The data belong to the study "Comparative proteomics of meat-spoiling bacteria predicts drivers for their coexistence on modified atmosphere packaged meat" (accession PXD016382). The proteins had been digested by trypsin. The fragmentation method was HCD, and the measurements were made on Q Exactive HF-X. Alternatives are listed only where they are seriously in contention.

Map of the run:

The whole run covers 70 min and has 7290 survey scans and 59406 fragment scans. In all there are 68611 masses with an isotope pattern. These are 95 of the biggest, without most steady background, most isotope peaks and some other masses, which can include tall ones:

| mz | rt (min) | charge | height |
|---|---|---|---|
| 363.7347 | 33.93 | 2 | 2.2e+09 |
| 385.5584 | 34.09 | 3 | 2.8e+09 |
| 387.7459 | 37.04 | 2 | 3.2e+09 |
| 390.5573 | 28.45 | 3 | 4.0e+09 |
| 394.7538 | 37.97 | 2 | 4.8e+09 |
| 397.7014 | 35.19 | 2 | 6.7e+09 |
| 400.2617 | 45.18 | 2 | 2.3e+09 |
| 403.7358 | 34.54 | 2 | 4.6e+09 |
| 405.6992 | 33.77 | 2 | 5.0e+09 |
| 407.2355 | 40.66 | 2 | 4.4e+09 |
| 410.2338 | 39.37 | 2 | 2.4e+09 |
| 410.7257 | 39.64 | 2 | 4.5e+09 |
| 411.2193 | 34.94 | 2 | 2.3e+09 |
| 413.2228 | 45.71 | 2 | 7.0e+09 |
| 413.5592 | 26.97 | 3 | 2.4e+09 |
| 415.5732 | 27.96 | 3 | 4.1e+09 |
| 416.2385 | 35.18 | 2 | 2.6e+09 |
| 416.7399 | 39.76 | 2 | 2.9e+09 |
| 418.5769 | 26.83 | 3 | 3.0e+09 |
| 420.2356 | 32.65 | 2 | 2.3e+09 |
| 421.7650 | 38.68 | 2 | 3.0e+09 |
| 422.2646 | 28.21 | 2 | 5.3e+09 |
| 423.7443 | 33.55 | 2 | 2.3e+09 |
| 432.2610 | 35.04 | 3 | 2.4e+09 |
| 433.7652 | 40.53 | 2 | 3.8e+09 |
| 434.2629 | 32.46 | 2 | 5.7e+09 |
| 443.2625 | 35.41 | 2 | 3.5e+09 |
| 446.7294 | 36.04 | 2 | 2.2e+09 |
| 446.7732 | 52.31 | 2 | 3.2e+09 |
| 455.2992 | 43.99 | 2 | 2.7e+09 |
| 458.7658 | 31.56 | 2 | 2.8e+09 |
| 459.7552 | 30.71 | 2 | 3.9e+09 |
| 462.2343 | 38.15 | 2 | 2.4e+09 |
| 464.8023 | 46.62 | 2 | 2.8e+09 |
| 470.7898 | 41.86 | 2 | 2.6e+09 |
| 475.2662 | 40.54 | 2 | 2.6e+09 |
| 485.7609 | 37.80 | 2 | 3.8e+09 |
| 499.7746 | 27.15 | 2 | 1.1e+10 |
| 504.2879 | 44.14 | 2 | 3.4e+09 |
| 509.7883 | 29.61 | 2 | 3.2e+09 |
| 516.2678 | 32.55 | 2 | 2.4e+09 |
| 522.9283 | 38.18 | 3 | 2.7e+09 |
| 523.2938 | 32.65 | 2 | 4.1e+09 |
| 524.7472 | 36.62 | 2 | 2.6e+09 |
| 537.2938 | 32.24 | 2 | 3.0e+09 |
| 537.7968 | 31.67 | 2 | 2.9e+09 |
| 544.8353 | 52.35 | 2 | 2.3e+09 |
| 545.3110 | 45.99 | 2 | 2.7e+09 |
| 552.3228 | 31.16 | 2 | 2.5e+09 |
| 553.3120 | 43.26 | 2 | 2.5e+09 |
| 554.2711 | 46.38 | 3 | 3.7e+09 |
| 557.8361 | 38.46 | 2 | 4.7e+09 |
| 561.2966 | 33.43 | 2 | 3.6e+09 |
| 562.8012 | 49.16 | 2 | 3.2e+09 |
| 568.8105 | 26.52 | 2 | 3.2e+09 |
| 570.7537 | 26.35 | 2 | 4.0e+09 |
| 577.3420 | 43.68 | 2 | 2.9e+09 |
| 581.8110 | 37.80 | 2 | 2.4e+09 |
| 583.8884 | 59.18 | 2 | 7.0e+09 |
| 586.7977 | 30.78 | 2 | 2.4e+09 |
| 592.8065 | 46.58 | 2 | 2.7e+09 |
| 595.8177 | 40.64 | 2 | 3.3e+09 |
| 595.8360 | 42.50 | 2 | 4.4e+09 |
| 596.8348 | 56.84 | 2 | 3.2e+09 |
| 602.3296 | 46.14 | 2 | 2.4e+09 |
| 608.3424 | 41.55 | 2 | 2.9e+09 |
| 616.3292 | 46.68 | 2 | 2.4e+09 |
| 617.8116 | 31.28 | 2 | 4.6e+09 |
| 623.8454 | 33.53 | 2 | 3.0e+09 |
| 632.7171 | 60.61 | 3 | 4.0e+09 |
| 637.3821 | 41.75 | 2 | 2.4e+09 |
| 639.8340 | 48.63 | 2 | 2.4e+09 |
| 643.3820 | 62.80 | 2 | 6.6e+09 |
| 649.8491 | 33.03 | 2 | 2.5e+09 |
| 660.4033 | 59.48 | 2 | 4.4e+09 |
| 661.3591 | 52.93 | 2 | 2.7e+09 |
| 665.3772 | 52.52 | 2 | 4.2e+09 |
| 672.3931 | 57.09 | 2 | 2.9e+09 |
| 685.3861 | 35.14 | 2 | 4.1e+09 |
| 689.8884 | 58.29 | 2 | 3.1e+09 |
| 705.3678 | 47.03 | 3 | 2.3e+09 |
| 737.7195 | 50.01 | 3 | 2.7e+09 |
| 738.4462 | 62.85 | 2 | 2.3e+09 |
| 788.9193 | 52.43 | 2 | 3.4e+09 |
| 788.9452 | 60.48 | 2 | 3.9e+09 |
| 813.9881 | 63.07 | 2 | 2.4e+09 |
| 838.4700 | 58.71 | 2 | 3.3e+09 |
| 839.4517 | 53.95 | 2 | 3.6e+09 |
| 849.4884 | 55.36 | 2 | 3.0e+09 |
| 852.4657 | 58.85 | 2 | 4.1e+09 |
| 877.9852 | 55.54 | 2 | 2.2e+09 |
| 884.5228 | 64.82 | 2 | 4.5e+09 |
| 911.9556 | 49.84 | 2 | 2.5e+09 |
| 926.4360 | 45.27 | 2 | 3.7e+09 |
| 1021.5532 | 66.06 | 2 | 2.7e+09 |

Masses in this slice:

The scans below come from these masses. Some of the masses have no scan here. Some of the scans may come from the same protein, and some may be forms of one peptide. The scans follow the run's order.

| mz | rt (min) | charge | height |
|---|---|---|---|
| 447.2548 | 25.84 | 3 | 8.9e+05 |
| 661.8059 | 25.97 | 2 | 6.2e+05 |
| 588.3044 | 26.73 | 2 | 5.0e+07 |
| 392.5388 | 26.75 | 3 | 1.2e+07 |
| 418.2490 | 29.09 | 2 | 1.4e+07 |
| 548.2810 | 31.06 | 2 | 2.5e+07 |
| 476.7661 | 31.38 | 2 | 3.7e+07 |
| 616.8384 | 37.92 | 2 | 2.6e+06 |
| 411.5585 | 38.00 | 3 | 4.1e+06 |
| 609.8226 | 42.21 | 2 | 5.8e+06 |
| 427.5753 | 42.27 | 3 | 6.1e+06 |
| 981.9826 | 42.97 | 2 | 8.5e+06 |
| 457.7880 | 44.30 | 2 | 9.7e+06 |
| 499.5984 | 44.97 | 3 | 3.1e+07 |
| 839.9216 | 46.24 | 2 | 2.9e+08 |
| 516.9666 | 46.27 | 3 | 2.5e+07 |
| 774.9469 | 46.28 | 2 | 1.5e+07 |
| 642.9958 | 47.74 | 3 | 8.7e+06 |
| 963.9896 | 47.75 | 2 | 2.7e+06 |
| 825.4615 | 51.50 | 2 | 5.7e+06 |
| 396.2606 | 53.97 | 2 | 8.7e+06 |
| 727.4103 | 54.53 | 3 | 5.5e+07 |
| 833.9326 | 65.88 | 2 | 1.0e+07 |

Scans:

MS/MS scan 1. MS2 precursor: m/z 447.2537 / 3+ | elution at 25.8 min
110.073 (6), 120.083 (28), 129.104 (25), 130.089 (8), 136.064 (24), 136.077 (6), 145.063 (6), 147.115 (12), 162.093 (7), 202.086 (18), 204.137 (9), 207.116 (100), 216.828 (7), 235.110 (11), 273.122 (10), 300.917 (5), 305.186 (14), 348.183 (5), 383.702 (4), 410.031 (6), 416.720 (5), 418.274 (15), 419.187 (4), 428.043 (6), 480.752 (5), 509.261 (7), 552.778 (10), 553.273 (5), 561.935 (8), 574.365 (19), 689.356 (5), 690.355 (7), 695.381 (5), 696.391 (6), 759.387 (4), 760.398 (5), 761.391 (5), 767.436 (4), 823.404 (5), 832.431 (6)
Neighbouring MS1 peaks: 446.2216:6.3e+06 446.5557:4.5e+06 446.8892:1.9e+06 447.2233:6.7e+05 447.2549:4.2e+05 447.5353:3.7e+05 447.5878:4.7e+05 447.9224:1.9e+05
Putative peptide: LKHSNDAGVLTGK
Conf.: 0.90
Protein: Glutamate dehydrogenase (gdhA, A0A1D2LUZ6)
Fragment ions: 110.073 -> H immonium; 129.104 -> y1-18; 130.089 -> y1-17; 147.115 -> y1; 204.137 -> y2; 305.186 -> y3; 348.183 -> b6^2; 383.702 -> b7^2; 418.274 -> y4; 574.365 -> y6

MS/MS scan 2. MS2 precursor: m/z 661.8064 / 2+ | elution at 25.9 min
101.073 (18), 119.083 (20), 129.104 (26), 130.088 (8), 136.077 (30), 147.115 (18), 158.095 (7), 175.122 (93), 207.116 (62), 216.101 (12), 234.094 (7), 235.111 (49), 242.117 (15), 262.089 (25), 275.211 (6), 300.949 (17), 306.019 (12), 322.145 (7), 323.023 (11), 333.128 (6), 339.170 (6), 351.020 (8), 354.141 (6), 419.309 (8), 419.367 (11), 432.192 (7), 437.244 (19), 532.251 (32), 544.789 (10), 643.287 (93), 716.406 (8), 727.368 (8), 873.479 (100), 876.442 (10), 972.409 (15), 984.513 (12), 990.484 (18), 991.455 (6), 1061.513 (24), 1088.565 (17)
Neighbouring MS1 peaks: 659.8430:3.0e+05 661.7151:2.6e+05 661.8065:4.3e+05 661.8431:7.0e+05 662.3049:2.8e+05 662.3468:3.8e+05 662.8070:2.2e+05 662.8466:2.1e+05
Putative peptide: TC[+57.0215]ANC[+57.0215]AQQIEK
Conf.: 0.85
Protein: Copper-exporting P-type ATPase (CNY62_07920, A0A1D2LYV5)
Fragment ions: 101.073 -> Q immonium; 129.104 -> y1-18; 130.088 -> y1-17; 147.115 -> y1; 234.094 -> a2; 262.089 -> b2; 333.128 -> b3; 716.406 -> y6; 876.442 -> y7; 990.484 -> y8; 1061.513 -> y9

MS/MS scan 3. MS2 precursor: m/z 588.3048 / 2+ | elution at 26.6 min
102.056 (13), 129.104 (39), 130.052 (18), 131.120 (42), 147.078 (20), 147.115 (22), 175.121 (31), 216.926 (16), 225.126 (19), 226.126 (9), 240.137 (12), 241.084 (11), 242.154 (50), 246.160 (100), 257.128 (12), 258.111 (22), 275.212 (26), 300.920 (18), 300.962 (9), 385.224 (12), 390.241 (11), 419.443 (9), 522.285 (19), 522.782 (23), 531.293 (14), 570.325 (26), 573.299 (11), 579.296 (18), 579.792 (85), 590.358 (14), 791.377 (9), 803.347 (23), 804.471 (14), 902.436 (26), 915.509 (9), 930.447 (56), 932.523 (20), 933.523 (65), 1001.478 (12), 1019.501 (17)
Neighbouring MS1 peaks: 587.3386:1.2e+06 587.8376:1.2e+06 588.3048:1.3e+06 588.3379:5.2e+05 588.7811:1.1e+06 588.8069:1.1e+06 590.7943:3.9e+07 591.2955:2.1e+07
Putative peptide: RVEMSPTEAR
Conf.: 0.99
Protein: DNA-binding response regulator (phoP, A0A1D2KWI1)
Fragment ions: 102.056 -> E immonium; 175.121 -> y1; 246.160 -> y2; 385.224 -> b3; 573.299 -> y5; 579.296 -> p-18^2; 579.792 -> p-17^2; 791.377 -> y7; 930.447 -> b8; 1001.478 -> b9; 1019.501 -> y9

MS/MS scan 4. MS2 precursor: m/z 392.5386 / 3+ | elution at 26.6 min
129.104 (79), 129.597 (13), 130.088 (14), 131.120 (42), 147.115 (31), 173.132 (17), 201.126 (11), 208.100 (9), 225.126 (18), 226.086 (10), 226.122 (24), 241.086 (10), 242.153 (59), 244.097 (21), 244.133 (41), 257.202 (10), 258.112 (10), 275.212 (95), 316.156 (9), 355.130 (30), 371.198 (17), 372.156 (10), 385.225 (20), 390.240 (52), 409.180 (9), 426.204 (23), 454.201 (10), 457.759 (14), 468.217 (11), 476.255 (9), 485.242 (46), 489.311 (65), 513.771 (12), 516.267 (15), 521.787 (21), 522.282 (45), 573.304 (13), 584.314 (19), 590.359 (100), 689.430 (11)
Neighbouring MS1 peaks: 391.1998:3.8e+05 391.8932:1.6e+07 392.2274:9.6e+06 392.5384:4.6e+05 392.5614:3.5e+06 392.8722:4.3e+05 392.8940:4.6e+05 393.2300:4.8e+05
Putative peptide: RVEMSPTEAR
Conf.: 0.90
Protein: DNA-binding response regulator (phoP, A0A1D2KWI1)
Fragment ions: 385.225 -> b3; 476.255 -> y4; 516.267 -> b4; 573.304 -> y5

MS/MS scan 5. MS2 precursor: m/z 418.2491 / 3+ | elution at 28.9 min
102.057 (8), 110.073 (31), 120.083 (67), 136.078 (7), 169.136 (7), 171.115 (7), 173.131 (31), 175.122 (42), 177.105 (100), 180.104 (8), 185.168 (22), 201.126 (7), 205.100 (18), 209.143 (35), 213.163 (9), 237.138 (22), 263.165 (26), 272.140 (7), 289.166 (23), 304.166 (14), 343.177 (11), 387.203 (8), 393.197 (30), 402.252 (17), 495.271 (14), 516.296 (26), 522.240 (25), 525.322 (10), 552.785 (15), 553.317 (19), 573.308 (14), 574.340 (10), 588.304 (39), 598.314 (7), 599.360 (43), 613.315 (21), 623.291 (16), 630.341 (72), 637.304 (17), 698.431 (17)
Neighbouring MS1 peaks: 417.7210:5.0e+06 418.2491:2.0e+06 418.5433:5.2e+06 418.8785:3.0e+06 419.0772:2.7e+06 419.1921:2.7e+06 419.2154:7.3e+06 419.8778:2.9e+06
Putative peptide: RLTVEIHTQR
Conf.: 0.30
Protein: UPF0237 protein C122C_1218 (C122C_1218, A0A9Q3XT21, Leuconostoc gasicomitatum), if the peptide is right
Fragment ions: 110.073 -> H immonium; 175.122 -> y1; 387.203 -> y3-17; 599.360 -> b5

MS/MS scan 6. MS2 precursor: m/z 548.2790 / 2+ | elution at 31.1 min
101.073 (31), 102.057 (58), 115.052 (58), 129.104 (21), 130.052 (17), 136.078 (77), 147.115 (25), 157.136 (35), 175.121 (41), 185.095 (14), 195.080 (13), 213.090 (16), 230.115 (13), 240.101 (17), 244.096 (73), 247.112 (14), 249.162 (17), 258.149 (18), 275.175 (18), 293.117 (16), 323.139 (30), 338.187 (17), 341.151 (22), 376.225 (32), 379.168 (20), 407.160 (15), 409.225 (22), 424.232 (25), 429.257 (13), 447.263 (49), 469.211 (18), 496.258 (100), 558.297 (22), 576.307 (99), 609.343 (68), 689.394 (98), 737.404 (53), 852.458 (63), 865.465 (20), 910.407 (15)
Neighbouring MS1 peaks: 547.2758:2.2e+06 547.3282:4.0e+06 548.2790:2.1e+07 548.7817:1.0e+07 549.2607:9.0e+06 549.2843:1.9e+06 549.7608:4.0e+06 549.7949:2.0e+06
Putative peptide: GGEYLEATQK
Conf.: 0.99
Protein: Copper-exporting P-type ATPase (CNY62_07920, A0A1D2LYV5)
Fragment ions: 101.073 -> Q immonium; 102.057 -> E immonium; 115.052 -> b2; 129.104 -> y1-18; 136.078 -> Y immonium; 147.115 -> y1; 230.115 -> TQ internal; 244.096 -> b3; 258.149 -> y2-17; 275.175 -> y2; 293.117 -> EY internal; 376.225 -> y3; 379.168 -> a4; 407.160 -> b4; 447.263 -> y4; 558.297 -> y5-18; 576.307 -> y5; 689.394 -> y6; 852.458 -> y7

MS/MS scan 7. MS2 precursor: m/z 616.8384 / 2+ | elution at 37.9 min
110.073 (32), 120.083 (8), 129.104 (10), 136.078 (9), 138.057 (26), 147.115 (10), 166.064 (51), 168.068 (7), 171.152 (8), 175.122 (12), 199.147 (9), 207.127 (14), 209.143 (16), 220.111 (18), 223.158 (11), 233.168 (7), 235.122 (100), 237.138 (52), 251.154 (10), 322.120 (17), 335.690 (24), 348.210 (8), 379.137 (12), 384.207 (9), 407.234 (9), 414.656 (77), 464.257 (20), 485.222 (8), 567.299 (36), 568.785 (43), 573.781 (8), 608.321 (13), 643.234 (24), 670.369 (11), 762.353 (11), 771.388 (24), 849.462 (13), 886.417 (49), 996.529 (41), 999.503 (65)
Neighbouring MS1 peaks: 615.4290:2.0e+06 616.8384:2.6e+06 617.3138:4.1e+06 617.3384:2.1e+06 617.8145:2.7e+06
Putative peptide: VHFNSAIGPYK
Conf.: 0.90
Protein: Glutamate dehydrogenase (gdhA, A0A1D2LUZ6)
Fragment ions: 110.073 -> H immonium; 120.083 -> F immonium; 129.104 -> y1-18; 136.078 -> Y immonium; 147.115 -> y1; 209.143 -> a2; 237.138 -> b2; 384.207 -> b3; 407.234 -> y3; 464.257 -> y4; 567.299 -> y10^2; 608.321 -> p-17^2; 849.462 -> y8; 996.529 -> y9

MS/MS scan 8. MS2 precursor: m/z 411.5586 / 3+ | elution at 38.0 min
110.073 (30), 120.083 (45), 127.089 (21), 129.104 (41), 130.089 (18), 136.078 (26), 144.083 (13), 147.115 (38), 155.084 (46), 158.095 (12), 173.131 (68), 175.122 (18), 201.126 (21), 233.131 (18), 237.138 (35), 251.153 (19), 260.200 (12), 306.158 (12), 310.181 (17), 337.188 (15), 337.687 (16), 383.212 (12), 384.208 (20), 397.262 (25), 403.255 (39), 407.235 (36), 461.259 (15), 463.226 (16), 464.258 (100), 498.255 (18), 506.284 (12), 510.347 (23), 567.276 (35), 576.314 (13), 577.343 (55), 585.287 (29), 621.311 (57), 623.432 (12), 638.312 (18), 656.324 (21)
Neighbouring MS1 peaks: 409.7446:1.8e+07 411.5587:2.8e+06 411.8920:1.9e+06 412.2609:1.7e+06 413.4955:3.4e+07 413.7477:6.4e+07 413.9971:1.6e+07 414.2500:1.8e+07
Same neutral mass as scan 7, in a different charge state and at about the same time. Shared peaks include scan 7's b2, b3, y1, y3 and y4.
Putative peptide: VHFNSAIGPYK
Conf.: 0.99
Protein: Glutamate dehydrogenase (gdhA, A0A1D2LUZ6)
Fragment ions: 110.073 -> H immonium; 120.083 -> F immonium; 127.089 -> GP-28 internal; 129.104 -> y1-18; 130.089 -> y1-17; 136.078 -> Y immonium; 147.115 -> y1; 155.084 -> GP internal; 237.138 -> b2; 310.181 -> y2; 384.208 -> b3; 407.235 -> y3; 464.258 -> y4; 498.255 -> b4; 567.276 -> b5-18; 577.343 -> y5; 585.287 -> b5; 638.312 -> b6-18; 656.324 -> b6

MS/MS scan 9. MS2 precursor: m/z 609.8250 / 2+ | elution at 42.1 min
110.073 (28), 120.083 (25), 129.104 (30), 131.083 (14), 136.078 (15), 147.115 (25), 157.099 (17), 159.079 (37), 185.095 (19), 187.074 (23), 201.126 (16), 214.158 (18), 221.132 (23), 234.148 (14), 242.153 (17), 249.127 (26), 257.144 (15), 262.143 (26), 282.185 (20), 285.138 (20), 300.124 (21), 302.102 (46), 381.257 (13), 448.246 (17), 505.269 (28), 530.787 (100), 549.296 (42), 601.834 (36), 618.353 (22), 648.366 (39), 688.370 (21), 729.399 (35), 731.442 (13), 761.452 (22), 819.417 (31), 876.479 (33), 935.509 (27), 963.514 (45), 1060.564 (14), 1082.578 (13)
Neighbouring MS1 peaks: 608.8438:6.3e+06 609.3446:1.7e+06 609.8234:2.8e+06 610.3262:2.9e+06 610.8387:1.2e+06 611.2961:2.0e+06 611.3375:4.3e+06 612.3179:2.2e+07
Putative peptide: TGPSDLVTSVDK
Conf.: 0.99
Protein: Inositol monophosphatase (CNY62_02310, A0A1D2K4R8)
Fragment ions: 129.104 -> y1-18; 131.083 -> a2; 147.115 -> y1; 159.079 -> b2; 262.143 -> y2; 300.124 -> PSD internal; 448.246 -> y4; 530.787 -> y10^2; 549.296 -> y5; 648.366 -> y6; 761.452 -> y7; 876.479 -> y8; 963.514 -> y9; 1060.564 -> y10

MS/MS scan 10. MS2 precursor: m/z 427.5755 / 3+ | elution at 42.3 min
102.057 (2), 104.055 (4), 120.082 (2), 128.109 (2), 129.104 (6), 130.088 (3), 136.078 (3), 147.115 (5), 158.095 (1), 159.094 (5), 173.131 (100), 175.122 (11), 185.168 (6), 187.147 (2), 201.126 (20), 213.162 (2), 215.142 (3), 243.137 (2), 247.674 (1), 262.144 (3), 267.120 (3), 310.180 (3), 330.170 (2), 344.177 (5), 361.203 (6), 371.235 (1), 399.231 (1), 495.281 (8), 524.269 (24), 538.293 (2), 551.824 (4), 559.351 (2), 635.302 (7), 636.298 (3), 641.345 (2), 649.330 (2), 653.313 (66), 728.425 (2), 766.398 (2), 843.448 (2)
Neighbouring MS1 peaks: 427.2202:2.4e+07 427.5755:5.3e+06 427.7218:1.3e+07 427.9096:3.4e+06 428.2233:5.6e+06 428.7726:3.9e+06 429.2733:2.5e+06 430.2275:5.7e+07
Putative peptide: LKEIMQDIYK
Conf.: 0.90
Protein: Glutamate dehydrogenase (gdhA, A0A1D2LUZ6)
Fragment ions: 104.055 -> M immonium; 130.088 -> y1-17; 136.078 -> Y immonium; 147.115 -> y1; 310.180 -> y2; 371.235 -> b3; 538.293 -> y4; 649.330 -> y5-17

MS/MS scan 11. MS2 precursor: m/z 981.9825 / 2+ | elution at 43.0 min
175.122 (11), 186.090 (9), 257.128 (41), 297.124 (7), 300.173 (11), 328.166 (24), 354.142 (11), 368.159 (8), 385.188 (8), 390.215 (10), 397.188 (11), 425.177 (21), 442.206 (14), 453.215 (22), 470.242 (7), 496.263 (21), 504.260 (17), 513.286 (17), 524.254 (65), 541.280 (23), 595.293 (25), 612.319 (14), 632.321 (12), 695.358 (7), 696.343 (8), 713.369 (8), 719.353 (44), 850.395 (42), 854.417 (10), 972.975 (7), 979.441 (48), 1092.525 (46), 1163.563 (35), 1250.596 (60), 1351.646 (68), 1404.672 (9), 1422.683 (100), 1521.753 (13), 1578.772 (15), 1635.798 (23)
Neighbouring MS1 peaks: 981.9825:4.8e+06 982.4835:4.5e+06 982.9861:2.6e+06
Putative peptide: AANAGGVATSALEMSQNSQR
Conf.: 0.99
Protein: Glutamate dehydrogenase (gdhA, A0A1D2LUZ6)
Fragment ions: 175.122 -> y1; 186.090 -> AN internal; 257.128 -> b3; 300.173 -> a4; 328.166 -> b4; 368.159 -> b5-17; 385.188 -> b5; 390.215 -> y3; 442.206 -> b6; 504.260 -> y4; 513.286 -> a7; 524.254 -> b7-17; 541.280 -> b7; 595.293 -> b8-17; 612.319 -> b8; 632.321 -> y5; 695.358 -> b9-18; 696.343 -> b9-17; 713.369 -> b9; 719.353 -> y6; 850.395 -> y7; 854.417 -> b11-17; 972.975 -> p-18^2; 979.441 -> y8; 1092.525 -> y9; 1163.563 -> y10; 1250.596 -> y11; 1351.646 -> y12; 1404.672 -> y13-18; 1422.683 -> y13; 1521.753 -> y14; 1578.772 -> y15; 1635.798 -> y16

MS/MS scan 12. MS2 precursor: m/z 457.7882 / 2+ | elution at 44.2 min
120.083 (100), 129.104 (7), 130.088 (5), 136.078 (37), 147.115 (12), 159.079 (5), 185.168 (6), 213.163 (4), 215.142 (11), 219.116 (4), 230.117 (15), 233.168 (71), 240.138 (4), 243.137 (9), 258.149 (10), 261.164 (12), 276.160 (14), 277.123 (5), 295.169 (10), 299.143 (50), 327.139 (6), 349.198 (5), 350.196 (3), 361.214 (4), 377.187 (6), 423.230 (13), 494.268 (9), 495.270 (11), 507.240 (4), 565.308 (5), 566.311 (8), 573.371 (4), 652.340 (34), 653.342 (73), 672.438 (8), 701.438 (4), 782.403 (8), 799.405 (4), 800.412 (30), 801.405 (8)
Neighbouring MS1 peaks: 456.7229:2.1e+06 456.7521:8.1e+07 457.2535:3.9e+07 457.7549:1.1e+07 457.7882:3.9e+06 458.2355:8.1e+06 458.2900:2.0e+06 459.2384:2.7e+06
Putative peptide: LEVIVVDK
Conf.: 0.90
Protein: Copper-exporting P-type ATPase (CNY62_07920, A0A1D2LYV5)
Fragment ions: 129.104 -> y1-18; 130.088 -> y1-17; 147.115 -> y1; 215.142 -> a2; 243.137 -> b2; 361.214 -> y3; 573.371 -> y5; 672.438 -> y6

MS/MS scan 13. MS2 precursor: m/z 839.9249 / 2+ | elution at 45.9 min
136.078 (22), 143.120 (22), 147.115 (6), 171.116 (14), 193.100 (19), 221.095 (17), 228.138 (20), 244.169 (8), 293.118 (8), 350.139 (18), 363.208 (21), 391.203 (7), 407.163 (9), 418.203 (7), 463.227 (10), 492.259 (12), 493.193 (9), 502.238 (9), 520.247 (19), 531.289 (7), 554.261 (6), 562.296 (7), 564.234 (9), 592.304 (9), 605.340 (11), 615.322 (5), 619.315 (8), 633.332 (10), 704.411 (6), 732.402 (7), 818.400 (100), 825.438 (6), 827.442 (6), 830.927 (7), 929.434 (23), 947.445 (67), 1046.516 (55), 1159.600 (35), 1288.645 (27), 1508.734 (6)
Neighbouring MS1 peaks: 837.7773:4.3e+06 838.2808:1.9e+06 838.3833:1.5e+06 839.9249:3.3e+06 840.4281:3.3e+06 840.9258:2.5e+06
Putative peptide: GIGYELVEPEENTTK
Conf.: 0.99
Protein: Copper-exporting P-type ATPase (CNY62_07920, A0A1D2LYV5)
Fragment ions: 136.078 -> Y immonium; 143.120 -> a2; 147.115 -> y1; 171.116 -> b2; 193.100 -> GY-28 internal; 221.095 -> GY internal; 228.138 -> b3; 293.118 -> YE internal; 350.139 -> GYE internal; 363.208 -> a4; 391.203 -> b4; 463.227 -> IGYE internal; 502.238 -> b5-18; 520.247 -> b5; 592.304 -> y5; 605.340 -> a6; 615.322 -> b6-18; 633.332 -> b6; 704.411 -> a7; 732.402 -> b7; 818.400 -> y7; 929.434 -> y8-18; 947.445 -> y8; 1046.516 -> y9; 1159.600 -> y10; 1288.645 -> y11; 1508.734 -> y13

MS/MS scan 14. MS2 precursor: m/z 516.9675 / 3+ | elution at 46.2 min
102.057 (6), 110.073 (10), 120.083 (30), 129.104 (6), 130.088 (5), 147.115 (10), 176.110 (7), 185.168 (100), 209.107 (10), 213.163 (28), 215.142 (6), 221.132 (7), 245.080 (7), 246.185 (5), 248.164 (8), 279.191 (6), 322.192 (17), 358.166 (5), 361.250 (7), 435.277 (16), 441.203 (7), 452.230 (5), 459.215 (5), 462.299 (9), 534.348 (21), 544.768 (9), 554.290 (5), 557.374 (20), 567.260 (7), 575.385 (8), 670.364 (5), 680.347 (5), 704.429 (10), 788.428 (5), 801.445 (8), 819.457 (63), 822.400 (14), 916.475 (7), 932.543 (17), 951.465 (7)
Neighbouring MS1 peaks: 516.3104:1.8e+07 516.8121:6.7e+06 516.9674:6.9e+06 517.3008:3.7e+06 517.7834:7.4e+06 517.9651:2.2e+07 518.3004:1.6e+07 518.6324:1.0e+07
Putative peptide: AHILVVDDEPTIVK
Conf.: 0.99
Protein: DNA-binding response regulator (phoP, A0A1D2KWI1)
Fragment ions: 102.057 -> E immonium; 110.073 -> H immonium; 129.104 -> y1-18; 130.088 -> y1-17; 147.115 -> y1; 209.107 -> b2; 246.185 -> y2; 279.191 -> y5^2; 322.192 -> b3; 435.277 -> b4; 534.348 -> b5; 557.374 -> y5; 801.445 -> y7; 916.475 -> y8
Probable co-eluting peptide: VLDELTLTK/2 at m/z 516.31, with 213.163 -> b2; 248.164 -> y2; 361.250 -> y3; 462.299 -> y4; 575.385 -> y5; 704.429 -> y6; 819.457 -> y7; 932.543 -> y8

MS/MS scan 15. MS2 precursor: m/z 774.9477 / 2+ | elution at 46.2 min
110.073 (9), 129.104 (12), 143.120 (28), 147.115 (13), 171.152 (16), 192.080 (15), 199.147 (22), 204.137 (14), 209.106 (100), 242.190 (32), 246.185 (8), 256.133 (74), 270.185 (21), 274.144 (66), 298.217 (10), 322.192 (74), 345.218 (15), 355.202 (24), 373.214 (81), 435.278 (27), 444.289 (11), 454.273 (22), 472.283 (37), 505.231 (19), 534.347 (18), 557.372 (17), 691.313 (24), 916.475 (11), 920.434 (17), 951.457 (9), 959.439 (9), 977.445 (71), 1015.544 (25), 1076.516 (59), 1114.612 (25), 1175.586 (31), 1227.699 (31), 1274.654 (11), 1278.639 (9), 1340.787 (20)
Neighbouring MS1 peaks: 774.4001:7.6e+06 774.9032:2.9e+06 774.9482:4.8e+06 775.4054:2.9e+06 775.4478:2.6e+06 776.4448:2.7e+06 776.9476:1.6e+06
The same neutral mass as scan 14, in a different charge state and at about the same time. The peaks in common include that scan's b2, b3, b4, b5, y1, y2, y5 and y8.
Putative peptide: AHILVVDDEPTIVK
Conf.: 0.99
Protein: DNA-binding response regulator (phoP, A0A1D2KWI1)
Fragment ions: 110.073 -> H immonium; 129.104 -> y1-18; 147.115 -> y1; 209.106 -> b2; 246.185 -> y2; 322.192 -> b3; 435.278 -> b4; 534.347 -> b5; 557.372 -> y5; 916.475 -> y8; 1015.544 -> y9; 1114.612 -> y10; 1227.699 -> y11; 1340.787 -> y12
Probable co-eluting peptide: SSVVVVGTQWGDEGK/2 at m/z 774.40, with 204.137 -> y2; 274.144 -> b3; 373.214 -> b4; 472.283 -> b5; 505.231 -> y5; 691.313 -> y6; 977.445 -> y9; 1076.516 -> y10; 1175.586 -> y11; 1274.654 -> y12

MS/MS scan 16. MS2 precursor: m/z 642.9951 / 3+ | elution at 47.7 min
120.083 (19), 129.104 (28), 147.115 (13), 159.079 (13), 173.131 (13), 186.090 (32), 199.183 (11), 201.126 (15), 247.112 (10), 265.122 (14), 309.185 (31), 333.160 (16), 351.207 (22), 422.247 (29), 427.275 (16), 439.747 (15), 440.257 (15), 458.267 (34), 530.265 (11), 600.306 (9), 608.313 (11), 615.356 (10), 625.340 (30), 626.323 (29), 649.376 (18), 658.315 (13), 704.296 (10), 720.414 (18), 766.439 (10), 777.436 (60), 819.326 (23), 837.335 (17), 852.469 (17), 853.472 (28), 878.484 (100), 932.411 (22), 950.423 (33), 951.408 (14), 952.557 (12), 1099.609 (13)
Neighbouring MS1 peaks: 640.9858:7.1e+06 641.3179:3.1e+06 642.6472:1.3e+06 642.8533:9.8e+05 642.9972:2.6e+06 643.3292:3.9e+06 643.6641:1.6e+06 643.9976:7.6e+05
Putative peptide: EYGKEDDLVTGANIAGFK
Conf.: 0.99
Protein: Glutamate dehydrogenase (gdhA, A0A1D2LUZ6)
Fragment ions: 120.083 -> F immonium; 129.104 -> y1-18; 147.115 -> y1; 159.079 -> TG internal; 173.131 -> VT-28 internal; 186.090 -> AN internal; 201.126 -> VT internal; 265.122 -> a2; 351.207 -> y3; 422.247 -> y4; 439.747 -> y9^2; 649.376 -> y6; 704.296 -> b6-18; 720.414 -> y7; 777.436 -> y8; 819.326 -> b7-18; 837.335 -> b7; 878.484 -> y9; 932.411 -> b8-18; 950.423 -> b8

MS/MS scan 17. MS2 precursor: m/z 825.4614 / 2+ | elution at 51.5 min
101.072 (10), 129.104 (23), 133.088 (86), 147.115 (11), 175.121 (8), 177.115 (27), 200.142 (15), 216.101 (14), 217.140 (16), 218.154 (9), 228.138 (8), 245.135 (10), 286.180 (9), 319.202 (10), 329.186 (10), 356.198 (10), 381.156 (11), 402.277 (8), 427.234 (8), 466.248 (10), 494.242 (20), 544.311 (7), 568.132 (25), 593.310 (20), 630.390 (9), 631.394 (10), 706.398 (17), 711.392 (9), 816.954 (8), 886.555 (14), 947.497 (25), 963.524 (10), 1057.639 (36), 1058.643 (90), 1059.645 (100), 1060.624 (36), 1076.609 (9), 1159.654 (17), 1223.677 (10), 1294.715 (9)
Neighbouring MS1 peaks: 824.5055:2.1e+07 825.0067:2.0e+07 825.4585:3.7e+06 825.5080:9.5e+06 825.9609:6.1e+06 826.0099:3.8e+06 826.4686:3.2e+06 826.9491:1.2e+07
Putative peptide: NLQAFLTDETLTKR
Conf.: 0.85
Protein: DNA polymerase I (polA, A0A1D2LXK9)
Fragment ions: 101.072 -> Q immonium; 175.121 -> y1; 200.142 -> a2; 228.138 -> b2; 356.198 -> b3; 427.234 -> b4; 963.524 -> y8; 1076.609 -> y9; 1223.677 -> y10; 1294.715 -> y11

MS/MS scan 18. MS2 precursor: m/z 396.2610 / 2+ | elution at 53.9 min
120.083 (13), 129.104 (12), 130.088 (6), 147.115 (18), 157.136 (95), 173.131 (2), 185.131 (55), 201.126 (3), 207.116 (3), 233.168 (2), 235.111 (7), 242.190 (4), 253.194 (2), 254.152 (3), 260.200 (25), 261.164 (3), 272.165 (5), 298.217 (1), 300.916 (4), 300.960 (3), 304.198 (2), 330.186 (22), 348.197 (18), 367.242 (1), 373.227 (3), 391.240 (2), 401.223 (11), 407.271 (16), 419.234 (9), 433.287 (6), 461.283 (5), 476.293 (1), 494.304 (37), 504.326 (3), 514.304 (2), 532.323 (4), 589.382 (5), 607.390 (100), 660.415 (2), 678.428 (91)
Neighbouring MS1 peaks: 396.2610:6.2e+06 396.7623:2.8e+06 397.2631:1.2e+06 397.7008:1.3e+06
Putative peptide: LAYAILK
Conf.: 0.40
Runners-up: IAYALLK (prob. 0.40)
I/L variants: identical fragment masses.
Protein: Glucanase (C122C_1660, A0A9Q3XTE7, Leuconostoc gasicomitatum)
Fragment ions (top candidate): 129.104 -> y1-18; 130.088 -> y1-17; 147.115 -> y1; 157.136 -> a2; 185.131 -> b2; 207.116 -> AY-28 internal; 235.111 -> AY internal; 242.190 -> y2-18; 260.200 -> y2; 298.217 -> AIL internal; 304.198 -> y5^2; 330.186 -> b3-18; 348.197 -> b3; 391.240 -> a4; 401.223 -> b4-18; 419.234 -> b4; 461.283 -> YAIL internal; 504.326 -> a5; 514.304 -> b5-18; 532.323 -> b5; 607.390 -> y5; 678.428 -> y6

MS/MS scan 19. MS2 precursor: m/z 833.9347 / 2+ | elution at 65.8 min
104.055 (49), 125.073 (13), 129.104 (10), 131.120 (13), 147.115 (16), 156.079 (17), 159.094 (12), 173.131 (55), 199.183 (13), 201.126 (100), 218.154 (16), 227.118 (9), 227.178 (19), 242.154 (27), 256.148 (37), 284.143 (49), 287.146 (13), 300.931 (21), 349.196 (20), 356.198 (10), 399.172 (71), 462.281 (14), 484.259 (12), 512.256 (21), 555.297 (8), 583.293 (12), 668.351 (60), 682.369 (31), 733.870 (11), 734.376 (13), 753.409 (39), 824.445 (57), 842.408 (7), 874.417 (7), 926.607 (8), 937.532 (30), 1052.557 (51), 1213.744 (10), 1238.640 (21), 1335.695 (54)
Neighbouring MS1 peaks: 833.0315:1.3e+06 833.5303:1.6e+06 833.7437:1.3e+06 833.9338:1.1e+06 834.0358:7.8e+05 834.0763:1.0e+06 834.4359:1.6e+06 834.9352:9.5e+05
Putative peptide: SLMPWDIAAGYIMAK
Conf.: 0.99
Protein: Inositol monophosphatase (CNY62_02310, A0A1D2K4R8)
Fragment ions: 104.055 -> M immonium; 129.104 -> y1-18; 147.115 -> y1; 159.094 -> W immonium; 173.131 -> a2; 201.126 -> b2; 218.154 -> y2; 256.148 -> PW-28 internal; 284.143 -> PW internal; 349.196 -> y3; 399.172 -> PWD internal; 462.281 -> y4; 512.256 -> PWDI internal; 583.293 -> PWDIA internal; 668.351 -> y12^2; 682.369 -> y6; 733.870 -> y13^2; 734.376 -> y13^2 13C; 753.409 -> y7; 824.445 -> y8; 937.532 -> y9; 1052.557 -> y10; 1238.640 -> y11; 1335.695 -> y12

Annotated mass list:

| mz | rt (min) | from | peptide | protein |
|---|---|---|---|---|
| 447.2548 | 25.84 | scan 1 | LKHSNDAGVLTGK | gdhA |
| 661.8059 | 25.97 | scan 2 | TC[+57.0215]ANC[+57.0215]AQQIEK | Copper-exporting P-type ATPase (A0A1D2LYV5) |
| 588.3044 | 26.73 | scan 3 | RVEMSPTEAR | phoP |
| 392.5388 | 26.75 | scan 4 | RVEMSPTEAR | phoP |
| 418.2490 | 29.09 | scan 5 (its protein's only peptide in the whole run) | RLTVEIHTQR (only a guess) | UPF0237 protein C122C_1218 (A0A9Q3XT21), if the peptide is right (rests on one peptide) |
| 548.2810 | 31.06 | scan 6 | GGEYLEATQK | Copper-exporting P-type ATPase (A0A1D2LYV5) |
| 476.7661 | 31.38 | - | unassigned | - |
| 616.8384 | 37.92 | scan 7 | VHFNSAIGPYK | gdhA |
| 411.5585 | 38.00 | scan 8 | VHFNSAIGPYK | gdhA |
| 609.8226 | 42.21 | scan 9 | TGPSDLVTSVDK | Inositol monophosphatase (A0A1D2K4R8) |
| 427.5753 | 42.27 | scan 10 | LKEIMQDIYK | gdhA |
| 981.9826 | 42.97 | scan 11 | AANAGGVATSALEMSQNSQR | gdhA |
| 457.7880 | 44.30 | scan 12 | LEVIVVDK | Copper-exporting P-type ATPase (A0A1D2LYV5) |
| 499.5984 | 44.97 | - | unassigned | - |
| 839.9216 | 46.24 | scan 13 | GIGYELVEPEENTTK | Copper-exporting P-type ATPase (A0A1D2LYV5) |
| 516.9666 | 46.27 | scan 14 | AHILVVDDEPTIVK | phoP |
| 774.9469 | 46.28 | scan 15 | AHILVVDDEPTIVK | phoP |
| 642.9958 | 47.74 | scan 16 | EYGKEDDLVTGANIAGFK | gdhA |
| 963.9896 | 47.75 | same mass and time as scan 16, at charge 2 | EYGKEDDLVTGANIAGFK | gdhA |
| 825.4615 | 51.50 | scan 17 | NLQAFLTDETLTKR | polA |
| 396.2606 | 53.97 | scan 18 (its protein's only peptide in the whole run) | LAYAILK (I or L uncertain) | Glucanase (A0A9Q3XTE7) (rests on one peptide) |
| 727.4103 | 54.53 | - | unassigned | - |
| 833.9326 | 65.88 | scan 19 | SLMPWDIAAGYIMAK | Inositol monophosphatase (A0A1D2K4R8) |

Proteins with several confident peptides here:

- Scans 1, 7, 8, 10, 11 and 16: 5 peptides of Glutamate dehydrogenase (gdhA, A0A1D2LUZ6). These scans cover residues 85-95, 189-201, 374-393, 405-414 and 422-439 of its 451 residues.
- Scans 2, 6, 12 and 13: 4 peptides of Copper-exporting P-type ATPase (CNY62_07920, A0A1D2LYV5). These scans cover residues 81-91, 131-145 and 483-500 of its 805 residues.
- Scans 3, 4, 14 and 15: 2 peptides of DNA-binding response regulator (phoP, A0A1D2KWI1). These scans cover residues 2-15 and 119-128 of its 235 residues.
- Scans 9 and 19: 2 peptides of Inositol monophosphatase (CNY62_02310, A0A1D2K4R8). These scans cover residues 36-47 and 206-220 of its 264 residues.